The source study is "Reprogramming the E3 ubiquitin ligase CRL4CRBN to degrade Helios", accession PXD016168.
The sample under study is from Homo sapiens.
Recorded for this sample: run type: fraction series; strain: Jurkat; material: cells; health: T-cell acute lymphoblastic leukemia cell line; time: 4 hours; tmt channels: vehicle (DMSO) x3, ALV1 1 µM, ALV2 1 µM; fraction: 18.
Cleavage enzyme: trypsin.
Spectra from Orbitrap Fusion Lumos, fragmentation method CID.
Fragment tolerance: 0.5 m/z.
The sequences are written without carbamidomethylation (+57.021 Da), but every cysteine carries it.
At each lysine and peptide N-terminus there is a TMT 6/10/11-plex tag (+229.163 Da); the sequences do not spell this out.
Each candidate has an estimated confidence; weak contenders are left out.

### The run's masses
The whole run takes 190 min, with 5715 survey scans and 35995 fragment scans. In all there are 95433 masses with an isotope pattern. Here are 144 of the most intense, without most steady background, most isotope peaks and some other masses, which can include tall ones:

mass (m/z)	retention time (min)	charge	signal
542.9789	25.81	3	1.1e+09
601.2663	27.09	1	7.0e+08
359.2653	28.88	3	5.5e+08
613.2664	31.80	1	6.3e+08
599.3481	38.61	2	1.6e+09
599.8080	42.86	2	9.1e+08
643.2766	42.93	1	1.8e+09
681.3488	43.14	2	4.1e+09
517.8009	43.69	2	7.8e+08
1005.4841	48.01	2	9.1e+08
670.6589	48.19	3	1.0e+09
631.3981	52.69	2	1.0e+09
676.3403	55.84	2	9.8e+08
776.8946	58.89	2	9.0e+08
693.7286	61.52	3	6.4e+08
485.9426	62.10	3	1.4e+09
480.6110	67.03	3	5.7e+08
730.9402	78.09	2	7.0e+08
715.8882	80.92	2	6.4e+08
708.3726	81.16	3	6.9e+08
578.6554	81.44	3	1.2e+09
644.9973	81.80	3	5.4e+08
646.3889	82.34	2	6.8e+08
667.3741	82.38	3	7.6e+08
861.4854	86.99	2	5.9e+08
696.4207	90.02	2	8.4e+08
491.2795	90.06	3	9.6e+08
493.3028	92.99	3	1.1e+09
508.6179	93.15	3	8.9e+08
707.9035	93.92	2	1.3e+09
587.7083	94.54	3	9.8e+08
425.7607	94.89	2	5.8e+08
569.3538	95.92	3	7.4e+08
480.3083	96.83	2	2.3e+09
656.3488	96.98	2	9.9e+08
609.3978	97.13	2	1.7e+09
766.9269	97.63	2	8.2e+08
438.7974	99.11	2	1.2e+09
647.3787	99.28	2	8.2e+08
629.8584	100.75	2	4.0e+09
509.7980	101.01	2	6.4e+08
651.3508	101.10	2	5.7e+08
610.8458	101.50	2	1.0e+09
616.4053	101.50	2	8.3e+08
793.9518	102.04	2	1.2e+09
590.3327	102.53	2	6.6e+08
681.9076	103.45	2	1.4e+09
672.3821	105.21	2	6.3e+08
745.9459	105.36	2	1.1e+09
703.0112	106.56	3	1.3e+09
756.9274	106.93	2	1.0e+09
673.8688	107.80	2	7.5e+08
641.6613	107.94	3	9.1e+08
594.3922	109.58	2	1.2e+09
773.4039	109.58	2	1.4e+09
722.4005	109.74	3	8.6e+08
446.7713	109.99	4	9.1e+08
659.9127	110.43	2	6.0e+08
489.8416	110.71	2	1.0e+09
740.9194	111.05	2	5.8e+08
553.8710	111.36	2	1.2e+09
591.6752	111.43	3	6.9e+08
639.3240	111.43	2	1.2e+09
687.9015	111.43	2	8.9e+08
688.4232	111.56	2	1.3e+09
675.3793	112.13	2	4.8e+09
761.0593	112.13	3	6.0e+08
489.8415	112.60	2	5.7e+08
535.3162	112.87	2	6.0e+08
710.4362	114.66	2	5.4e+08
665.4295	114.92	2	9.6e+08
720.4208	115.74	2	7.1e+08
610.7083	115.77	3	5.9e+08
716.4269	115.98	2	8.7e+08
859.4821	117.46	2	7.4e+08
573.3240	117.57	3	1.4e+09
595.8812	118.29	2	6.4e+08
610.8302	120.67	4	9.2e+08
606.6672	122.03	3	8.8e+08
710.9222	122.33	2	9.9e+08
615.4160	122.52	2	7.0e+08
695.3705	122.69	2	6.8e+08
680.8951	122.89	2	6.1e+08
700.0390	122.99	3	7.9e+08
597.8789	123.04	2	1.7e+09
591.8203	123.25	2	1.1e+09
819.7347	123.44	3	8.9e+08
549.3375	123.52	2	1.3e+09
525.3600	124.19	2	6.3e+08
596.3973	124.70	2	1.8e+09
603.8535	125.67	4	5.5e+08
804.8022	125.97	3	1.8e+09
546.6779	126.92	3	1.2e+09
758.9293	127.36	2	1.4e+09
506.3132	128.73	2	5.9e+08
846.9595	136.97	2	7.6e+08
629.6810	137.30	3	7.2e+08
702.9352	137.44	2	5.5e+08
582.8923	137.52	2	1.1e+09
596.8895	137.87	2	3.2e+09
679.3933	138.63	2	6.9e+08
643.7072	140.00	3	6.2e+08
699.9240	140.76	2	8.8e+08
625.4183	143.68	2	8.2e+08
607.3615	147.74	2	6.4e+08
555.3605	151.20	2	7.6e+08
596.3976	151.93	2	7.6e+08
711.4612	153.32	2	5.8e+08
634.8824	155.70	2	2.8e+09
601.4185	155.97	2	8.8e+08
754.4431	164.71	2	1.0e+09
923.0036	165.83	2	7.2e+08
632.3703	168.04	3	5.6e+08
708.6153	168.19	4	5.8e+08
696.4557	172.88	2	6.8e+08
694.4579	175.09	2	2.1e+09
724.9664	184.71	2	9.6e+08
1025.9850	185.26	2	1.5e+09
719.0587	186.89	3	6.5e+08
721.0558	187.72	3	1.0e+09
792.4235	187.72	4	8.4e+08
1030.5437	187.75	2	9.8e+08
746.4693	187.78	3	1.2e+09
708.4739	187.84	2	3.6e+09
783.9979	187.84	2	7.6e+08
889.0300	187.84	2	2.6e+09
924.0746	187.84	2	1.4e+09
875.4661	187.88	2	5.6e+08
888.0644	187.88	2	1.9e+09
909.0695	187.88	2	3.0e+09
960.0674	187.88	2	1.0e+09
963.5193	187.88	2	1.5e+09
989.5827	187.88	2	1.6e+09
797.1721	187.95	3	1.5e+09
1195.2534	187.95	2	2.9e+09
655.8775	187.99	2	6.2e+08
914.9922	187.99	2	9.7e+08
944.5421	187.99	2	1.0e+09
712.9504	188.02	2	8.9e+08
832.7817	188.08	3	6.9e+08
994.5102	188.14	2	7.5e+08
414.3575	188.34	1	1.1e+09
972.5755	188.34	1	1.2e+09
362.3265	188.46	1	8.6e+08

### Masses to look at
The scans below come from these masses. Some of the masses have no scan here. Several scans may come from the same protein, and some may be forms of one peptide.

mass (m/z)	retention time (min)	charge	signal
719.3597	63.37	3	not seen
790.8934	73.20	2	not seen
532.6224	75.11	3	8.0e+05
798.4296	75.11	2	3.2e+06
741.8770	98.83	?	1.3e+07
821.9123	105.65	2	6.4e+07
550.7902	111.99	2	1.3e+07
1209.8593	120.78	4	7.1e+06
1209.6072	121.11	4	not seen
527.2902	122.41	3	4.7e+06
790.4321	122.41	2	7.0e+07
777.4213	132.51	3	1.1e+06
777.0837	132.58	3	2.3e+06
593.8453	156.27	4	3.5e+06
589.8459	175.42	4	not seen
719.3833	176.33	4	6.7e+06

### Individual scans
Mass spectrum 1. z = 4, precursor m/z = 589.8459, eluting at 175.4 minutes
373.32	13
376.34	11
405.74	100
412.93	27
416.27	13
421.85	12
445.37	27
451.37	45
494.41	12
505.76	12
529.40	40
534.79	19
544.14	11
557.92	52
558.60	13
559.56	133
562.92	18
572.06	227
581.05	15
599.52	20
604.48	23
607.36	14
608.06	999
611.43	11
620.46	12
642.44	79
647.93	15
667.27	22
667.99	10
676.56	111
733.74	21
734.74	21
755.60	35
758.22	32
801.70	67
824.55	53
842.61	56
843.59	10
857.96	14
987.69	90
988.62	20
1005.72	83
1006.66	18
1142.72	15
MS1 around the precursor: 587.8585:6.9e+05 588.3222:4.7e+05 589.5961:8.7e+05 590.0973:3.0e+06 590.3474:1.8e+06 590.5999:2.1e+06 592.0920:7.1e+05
Assigned peaks:
* 604.48 = y3+
* 559.56 = y7++
* 608.06 = y8++
* 405.74 = y8+++
* 676.56 = y9++
* 451.37 = y9+++
* 758.22 = y10++
* 801.70 = y11++
* 529.40 = b3+
* 642.44 = b4+
* 755.60 = b5+
* 842.61 = b6+
* 1005.72 = b7+
* 1142.72 = b8+
* 572.06 = b8++
* 824.55 = b6-H2O+
* 987.69 = b7-H2O+
* 843.59 = b6+ M+1
* 988.62 = b7-H2O+ M+1
* 1006.66 = b7+ M+1
Candidate: ADLILSYHPPIFRPMK
Estimated confidence: secure, 99%

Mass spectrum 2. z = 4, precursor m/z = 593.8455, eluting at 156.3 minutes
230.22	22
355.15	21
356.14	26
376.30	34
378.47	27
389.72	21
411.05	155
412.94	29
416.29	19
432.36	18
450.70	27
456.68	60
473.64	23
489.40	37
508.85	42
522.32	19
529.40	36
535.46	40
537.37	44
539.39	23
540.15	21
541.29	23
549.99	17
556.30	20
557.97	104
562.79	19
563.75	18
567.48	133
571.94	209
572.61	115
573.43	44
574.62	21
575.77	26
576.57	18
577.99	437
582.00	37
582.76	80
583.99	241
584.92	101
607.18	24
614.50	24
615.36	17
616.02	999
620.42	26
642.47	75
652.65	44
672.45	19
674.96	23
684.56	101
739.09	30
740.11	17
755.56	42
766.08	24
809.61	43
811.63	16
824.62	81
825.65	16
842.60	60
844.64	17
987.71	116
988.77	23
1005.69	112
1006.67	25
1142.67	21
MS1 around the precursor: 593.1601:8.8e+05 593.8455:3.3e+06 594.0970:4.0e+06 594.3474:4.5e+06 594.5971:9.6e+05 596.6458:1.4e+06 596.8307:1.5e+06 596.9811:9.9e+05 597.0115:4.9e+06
Against scan 1, the neutral mass is about 16.00 Da heavier. Shared peaks include that scan's b3+, b4+, b5+, b6+, b7+, b8+ and b8++. Shifted by that mass, divided by the ion's charge: scan 1's y7++ to 567.48, y8++ to 616.02, y8+++ to 411.05, y9++ to 684.56, y10++ to 766.08.
Assigned peaks:
* 376.30 = y1+
* 567.48 = y7++
* 616.02 = y8++
* 411.05 = y8+++
* 684.56 = y9++
* 766.08 = y10++
* 809.61 = y11++
* 577.99 = y12+++
* 529.40 = b3+
* 642.47 = b4+
* 755.56 = b5+
* 842.60 = b6+
* 1005.69 = b7+
* 1142.67 = b8+
* 571.94 = b8++
* 824.62 = b6-H2O+
* 987.71 = b7-H2O+
* 825.65 = b6-H2O+ M+1
* 988.77 = b7-H2O+ M+1
* 1006.67 = b7+ M+1
Candidate: ADLILSYHPPIFRPM(+15.99)K
Estimated confidence: secure, 99%

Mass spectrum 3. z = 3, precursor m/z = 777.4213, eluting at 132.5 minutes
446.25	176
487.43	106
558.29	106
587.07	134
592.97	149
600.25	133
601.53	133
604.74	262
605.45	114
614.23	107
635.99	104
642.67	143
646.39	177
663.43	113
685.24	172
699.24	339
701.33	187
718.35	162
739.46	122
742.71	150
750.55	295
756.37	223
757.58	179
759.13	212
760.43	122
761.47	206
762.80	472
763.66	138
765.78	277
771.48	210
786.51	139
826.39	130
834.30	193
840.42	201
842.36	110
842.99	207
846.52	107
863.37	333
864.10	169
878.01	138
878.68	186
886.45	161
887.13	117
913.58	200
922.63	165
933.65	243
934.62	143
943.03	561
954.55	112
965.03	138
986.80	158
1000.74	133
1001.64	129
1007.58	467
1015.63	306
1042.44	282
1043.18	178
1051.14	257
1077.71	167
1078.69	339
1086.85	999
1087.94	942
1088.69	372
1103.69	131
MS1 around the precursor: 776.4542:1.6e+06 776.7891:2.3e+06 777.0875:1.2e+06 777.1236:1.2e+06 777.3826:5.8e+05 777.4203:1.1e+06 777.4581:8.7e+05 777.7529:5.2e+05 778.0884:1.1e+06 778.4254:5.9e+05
Assigned peaks:
* 446.25 = y4+
* 646.39 = y6+
* 759.13 = y7+
* 846.52 = y8+
* 922.63 = y18++
* 1015.63 = y19++
* 600.25 = b3+
* 756.37 = b4+
* 954.55 = b6+
* 699.24 = b11++
* 786.51 = b13++
* 842.99 = b14++
* 878.68 = b15++
* 943.03 = b16++
* 1007.58 = b17++
* 1043.18 = b18++
* 1078.69 = b19++
* 739.46 = y15++ or b4-NH3+
* 771.48 = p-H2O+++
Candidate: AWLRPTGSQ(+0.98)GLSSLAEEAAR
Estimated confidence: uncertain, 50%
Alternative assignments: AWLRPTGSQGLSSLAEEAAR isolated at M+1 (outside chance, 35%)
Deamidation and a 13C precursor both add about 1 Da.

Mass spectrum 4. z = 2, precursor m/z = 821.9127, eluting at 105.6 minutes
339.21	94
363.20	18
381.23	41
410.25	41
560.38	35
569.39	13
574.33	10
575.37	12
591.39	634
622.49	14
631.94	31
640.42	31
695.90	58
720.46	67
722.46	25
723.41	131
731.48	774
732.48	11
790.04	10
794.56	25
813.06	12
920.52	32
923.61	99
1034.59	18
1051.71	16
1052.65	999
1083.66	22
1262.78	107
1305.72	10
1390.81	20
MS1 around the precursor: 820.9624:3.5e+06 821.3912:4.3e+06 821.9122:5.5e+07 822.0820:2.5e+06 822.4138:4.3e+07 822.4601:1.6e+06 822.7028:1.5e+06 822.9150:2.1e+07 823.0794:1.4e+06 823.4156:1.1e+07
Assigned peaks:
* 381.23 = y3+
* 591.39 = y5+
* 720.46 = y6+
* 920.52 = y8+
* 1083.66 = y9+
* 560.38 = b3+
* 723.41 = b4+
* 923.61 = b6+
* 1052.65 = b7+
* 1262.78 = b9+
* 1390.81 = b10+
* 574.33 = y5-NH3+
* 1034.59 = b7-H2O+
* 794.56 = a5+
Candidate: NSEYVTEPIQAY
Estimated confidence: secure, 99%

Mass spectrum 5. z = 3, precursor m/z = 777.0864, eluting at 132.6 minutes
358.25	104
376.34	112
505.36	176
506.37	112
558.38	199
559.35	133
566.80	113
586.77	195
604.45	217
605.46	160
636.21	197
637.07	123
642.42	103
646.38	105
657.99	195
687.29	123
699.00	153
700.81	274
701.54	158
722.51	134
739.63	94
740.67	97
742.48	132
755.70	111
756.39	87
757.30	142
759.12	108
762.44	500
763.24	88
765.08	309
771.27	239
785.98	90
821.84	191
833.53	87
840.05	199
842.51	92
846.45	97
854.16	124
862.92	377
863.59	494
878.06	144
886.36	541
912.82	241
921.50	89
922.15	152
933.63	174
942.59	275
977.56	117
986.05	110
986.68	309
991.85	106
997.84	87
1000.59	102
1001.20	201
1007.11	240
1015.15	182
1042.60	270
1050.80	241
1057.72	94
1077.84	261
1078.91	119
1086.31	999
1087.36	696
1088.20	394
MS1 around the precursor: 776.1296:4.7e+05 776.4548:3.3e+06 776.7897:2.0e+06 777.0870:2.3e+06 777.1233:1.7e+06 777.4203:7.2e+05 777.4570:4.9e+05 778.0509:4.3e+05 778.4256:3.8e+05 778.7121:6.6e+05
Assigned peaks:
* 646.38 = y6+
* 846.45 = y8+
* 922.15 = y18++
* 1015.15 = y19++
* 756.39 = b4+
* 642.42 = b10++
* 699.00 = b11++
* 785.98 = b13++
* 842.51 = b14++
* 878.06 = b15++
* 942.59 = b16++
* 1007.11 = b17++
* 1042.60 = b18++
* 933.63 = y9+ or b16-H2O++
* 771.27 = p-H2O+++
Candidate: AWLRPTGSQGLSSLAEEAAR
Estimated confidence: secure, 99%

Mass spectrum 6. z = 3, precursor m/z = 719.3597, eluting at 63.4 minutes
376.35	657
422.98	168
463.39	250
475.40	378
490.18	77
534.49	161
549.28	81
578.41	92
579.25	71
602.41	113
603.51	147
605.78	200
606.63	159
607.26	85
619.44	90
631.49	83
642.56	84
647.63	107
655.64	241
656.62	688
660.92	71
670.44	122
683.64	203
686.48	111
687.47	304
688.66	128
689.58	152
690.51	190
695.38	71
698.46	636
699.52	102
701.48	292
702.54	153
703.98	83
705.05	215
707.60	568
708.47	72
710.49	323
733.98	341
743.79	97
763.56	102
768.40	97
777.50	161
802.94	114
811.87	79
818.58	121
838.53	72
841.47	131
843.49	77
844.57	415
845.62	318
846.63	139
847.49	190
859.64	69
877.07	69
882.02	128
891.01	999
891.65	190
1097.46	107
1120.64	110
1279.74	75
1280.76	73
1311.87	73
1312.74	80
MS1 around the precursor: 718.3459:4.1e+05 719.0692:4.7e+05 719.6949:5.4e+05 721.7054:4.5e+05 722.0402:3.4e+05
Assigned peaks:
* 376.35 = y1+
* 475.40 = y2+
* 603.51 = y3+
* 690.51 = y4+
* 818.58 = y6+
* 1097.46 = b7+
* 605.78 = b8++
* 698.46 = b10++
* 733.98 = b11++
* 777.50 = b12++
* 841.47 = b13++
* 891.01 = b14++
* 660.92 = b9-H2O++
* 689.58 = b10-H2O++
* 768.40 = b12-H2O++
* 882.02 = b14-H2O++
* 549.28 = b7++ or a3+
Candidate: SEMM(+15.99)EEDLQGASQVK
Estimated confidence: uncertain, 50%
Alternative assignments: SEM(+15.99)MEEDLQGASQVK (uncertain, 40%)
The peaks do not settle the modification site.

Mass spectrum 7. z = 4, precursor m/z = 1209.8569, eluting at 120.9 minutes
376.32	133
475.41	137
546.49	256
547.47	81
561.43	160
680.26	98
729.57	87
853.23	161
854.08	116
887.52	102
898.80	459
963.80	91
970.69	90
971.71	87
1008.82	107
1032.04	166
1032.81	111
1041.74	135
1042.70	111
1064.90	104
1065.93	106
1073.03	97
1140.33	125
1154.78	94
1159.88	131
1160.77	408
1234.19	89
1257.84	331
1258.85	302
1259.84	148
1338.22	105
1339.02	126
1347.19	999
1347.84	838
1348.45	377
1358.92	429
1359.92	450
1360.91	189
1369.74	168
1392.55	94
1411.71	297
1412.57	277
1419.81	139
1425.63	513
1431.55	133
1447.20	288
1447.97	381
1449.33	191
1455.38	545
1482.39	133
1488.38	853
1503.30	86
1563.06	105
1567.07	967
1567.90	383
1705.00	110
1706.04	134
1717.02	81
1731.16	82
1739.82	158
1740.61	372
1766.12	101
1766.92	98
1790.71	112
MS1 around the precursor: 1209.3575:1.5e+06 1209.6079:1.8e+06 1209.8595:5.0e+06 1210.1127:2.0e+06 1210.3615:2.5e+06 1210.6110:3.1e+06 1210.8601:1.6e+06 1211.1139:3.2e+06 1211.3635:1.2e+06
Assigned peaks:
* 376.32 = y1+
* 475.41 = y2+
* 546.49 = y3+
* 1706.04 = y14+
* 1140.33 = y17++
* 1234.19 = y19++
* 1347.19 = y21++
* 898.80 = y21+++
* 1411.71 = y22++
* 1447.20 = y23++
* 1739.82 = y28++
* 1790.71 = y29++
* 561.43 = b3+
* 729.57 = b5+
* 970.69 = b7+
* 1041.74 = b8+
* 1257.84 = b10+
* 1358.92 = b11+
* 1731.16 = y28-H2O++
* 547.47 = y3+ M+1
* 1042.70 = b8+ M+1
* 1258.85 = b10+ M+1
* 1359.92 = b11+ M+1
Candidate: APYPALQASETPEETEAEPESTSEKPSDVN(+0.98)TEETSVAVK
Estimated confidence: favoured, 65%

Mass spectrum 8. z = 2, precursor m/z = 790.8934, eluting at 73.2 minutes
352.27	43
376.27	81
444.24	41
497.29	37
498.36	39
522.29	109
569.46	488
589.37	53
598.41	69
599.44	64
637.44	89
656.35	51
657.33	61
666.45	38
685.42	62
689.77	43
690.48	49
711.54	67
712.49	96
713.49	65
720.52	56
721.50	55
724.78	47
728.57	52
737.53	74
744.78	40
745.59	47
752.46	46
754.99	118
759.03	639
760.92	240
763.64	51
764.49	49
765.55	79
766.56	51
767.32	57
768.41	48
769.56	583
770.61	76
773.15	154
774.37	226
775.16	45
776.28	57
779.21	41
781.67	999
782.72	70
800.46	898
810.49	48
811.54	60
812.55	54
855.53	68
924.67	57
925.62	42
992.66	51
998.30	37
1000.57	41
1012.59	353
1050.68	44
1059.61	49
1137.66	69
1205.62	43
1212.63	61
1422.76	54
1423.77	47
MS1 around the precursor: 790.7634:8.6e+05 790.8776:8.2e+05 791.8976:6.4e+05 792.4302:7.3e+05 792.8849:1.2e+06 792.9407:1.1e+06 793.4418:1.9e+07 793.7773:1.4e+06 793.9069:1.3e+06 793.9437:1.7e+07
Assigned peaks:
* 569.46 = y5+
* 1059.61 = y9+
* 522.29 = b2+
* 685.42 = b3+
* 800.46 = b4+
* 1012.59 = b6+
* 1212.63 = b8+
* 352.27 = y3-NH3+
* 666.45 = y6-H2O+
Candidate: YEYDPDISPPR
Estimated confidence: secure, 98%

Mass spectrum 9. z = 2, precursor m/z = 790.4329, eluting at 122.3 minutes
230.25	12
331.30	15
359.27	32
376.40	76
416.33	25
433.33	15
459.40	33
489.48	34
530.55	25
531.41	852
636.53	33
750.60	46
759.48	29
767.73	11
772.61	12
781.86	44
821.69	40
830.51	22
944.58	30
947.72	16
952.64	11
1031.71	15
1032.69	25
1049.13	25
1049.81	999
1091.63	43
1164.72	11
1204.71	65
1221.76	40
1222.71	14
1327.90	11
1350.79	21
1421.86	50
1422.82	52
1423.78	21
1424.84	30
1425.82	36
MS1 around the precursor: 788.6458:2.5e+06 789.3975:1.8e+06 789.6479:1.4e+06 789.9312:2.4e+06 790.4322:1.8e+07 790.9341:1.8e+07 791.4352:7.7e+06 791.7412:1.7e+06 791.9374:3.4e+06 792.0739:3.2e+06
Assigned peaks:
* 376.40 = y1+
* 489.48 = y2+
* 636.53 = y3+
* 750.60 = y4+
* 821.69 = y5+
* 952.64 = y6+
* 1049.81 = y7+
* 1164.72 = y8+
* 1221.76 = y9+
* 416.33 = b2+
* 531.41 = b3+
* 759.48 = b5+
* 830.51 = b6+
* 944.58 = b7+
* 1091.63 = b8+
* 1031.71 = y7-H2O+
* 1032.69 = y7-NH3+
* 331.30 = a1+
* 1222.71 = y9+ M+1
Candidate: EGDPMANFIK
Estimated confidence: secure, 99%

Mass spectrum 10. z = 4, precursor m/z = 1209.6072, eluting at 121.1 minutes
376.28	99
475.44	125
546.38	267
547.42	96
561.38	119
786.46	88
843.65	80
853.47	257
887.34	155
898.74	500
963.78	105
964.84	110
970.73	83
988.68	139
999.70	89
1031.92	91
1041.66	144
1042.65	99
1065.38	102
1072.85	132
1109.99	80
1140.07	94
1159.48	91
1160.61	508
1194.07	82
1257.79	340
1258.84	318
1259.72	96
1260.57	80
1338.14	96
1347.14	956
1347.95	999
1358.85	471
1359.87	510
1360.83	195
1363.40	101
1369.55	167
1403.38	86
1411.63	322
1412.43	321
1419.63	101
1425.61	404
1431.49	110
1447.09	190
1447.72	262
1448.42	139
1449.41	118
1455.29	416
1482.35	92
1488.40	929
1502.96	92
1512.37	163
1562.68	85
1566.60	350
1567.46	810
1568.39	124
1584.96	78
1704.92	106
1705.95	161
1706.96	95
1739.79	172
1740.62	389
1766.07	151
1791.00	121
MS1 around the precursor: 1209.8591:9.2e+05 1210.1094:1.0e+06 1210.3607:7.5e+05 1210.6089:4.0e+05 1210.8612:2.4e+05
Assigned peaks:
* 376.28 = y1+
* 475.44 = y2+
* 546.38 = y3+
* 1704.92 = y14+
* 1031.92 = y15++
* 1347.14 = y21++
* 1411.63 = y22++
* 1447.09 = y23++
* 1739.79 = y28++
* 561.38 = b3+
* 970.73 = b7+
* 1041.66 = b8+
* 1257.79 = b10+
* 1358.85 = b11+
* 1584.96 = b13+
* 1566.60 = b25++
* 547.42 = y3+ M+1
* 1042.65 = b8+ M+1
* 1258.84 = b10+ M+1
Candidate: APYPALQASETPEETEAEPESTSEKPSDVNTEETSVAVK
Estimated confidence: probable, 90%

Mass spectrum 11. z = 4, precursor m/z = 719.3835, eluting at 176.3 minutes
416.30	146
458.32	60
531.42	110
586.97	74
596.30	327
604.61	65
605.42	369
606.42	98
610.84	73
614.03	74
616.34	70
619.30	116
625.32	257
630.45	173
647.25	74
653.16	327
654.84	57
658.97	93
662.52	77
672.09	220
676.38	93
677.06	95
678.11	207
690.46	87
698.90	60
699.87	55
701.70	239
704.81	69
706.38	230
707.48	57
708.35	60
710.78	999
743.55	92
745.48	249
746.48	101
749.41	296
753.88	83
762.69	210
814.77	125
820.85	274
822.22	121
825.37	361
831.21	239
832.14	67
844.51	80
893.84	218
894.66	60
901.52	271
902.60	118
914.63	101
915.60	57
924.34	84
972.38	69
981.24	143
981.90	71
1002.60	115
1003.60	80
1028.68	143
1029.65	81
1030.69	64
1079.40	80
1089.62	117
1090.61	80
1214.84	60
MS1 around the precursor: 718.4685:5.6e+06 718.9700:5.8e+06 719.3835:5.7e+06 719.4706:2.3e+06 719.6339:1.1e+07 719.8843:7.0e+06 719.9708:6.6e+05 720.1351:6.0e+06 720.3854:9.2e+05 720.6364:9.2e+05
Assigned peaks:
* 416.30 = y3+
* 531.42 = y4+
* 630.45 = y5+
* 745.48 = y6+
* 844.51 = y7+
* 901.52 = y8+
* 1002.60 = y9+
* 1089.62 = y10+
* 614.03 = y11++
* 762.69 = y14++
* 831.21 = y15++
* 924.34 = y16++
* 981.24 = y17++
* 1079.40 = y19++
* 458.32 = b2+
* 605.42 = b3+
* 914.63 = b6+
* 1028.68 = b7+
* 1214.84 = b8+
* 676.38 = b9++
* 825.37 = b12++
* 893.84 = b13++
* 596.30 = b13+++
* 625.32 = b14+++
* 710.78 = b17+++
* 749.41 = b18+++
* 690.46 = a4+
* 606.42 = b3+ M+1
* 746.48 = y6+ M+1
* 902.60 = y8+ M+1
* 915.60 = b6+ M+1
* 1003.60 = y9+ M+1
* 1029.65 = b7+ M+1
* 1090.61 = y10+ M+1
Candidate: VEFLPVNWHSPLHSTGVDVDLQR
Estimated confidence: secure, 99%

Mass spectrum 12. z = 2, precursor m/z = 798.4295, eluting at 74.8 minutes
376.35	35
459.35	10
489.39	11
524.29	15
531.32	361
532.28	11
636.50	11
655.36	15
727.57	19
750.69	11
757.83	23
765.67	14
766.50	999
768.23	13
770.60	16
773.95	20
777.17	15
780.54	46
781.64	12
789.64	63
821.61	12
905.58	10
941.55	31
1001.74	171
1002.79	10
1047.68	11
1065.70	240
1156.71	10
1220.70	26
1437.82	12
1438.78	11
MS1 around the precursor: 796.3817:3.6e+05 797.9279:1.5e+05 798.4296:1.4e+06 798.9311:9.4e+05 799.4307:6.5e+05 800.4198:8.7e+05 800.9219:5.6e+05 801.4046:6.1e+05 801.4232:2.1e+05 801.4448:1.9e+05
Relative to scan 9, the neutral mass is about 15.99 Da heavier. Recurring here: scan 9's b3+, y1+, y2+ and y3+. Moved by the same mass: that scan's y7+ to 1065.70.
Assigned peaks:
* 376.35 = y1+
* 489.39 = y2+
* 636.50 = y3+
* 1065.70 = y7+
* 531.32 = b3+
* 789.64 = p-H2O++
* 532.28 = b3+ M+1
Candidate: EGDPM(+15.99)ANFIK
Estimated confidence: secure, 99%

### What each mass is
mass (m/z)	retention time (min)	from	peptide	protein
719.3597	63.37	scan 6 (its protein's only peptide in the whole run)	SEMM(+15.99)EEDLQGASQVK (site uncertain)	CREBBP (rests on one peptide)
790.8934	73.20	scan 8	YEYDPDISPPR	BUD13
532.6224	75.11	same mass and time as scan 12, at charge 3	EGDPM(+15.99)ANFIK	BUD13
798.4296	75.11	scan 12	EGDPM(+15.99)ANFIK	BUD13
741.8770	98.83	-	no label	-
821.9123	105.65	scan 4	NSEYVTEPIQAY	XPNPEP1
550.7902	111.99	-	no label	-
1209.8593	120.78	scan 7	APYPALQASETPEETEAEPESTSEKPSDVN(+0.98)TEETSVAVK (uncertain)	DDHD2, if the peptide is right
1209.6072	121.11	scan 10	APYPALQASETPEETEAEPESTSEKPSDVNTEETSVAVK	DDHD2
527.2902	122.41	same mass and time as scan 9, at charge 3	EGDPMANFIK	BUD13
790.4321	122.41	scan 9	EGDPMANFIK	BUD13
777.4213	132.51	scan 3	AWLRPTGSQ(+0.98)GLSSLAEEAAR (uncertain)	MRPL4
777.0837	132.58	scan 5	AWLRPTGSQGLSSLAEEAAR	MRPL4
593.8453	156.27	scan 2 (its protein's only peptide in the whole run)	ADLILSYHPPIFRPM(+15.99)K	NIF3L1 (rests on one peptide)
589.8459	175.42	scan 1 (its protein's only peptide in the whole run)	ADLILSYHPPIFRPMK	NIF3L1 (rests on one peptide)
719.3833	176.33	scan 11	VEFLPVNWHSPLHSTGVDVDLQR	DDHD2

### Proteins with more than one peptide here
- Scans 8, 9 and 12: 2 peptides of BUD13 homolog (BUD13, Q9BRD0). These scans cover residues 318-328 and 541-550 of its 619 residues.
- Scans 10 and 11: 2 peptides of Triacylglycerol hydrolase DDHD2 (DDHD2, O94830). These scans cover residues 265-287 and 604-642 of its 711 residues. Scan 7 may belong here too.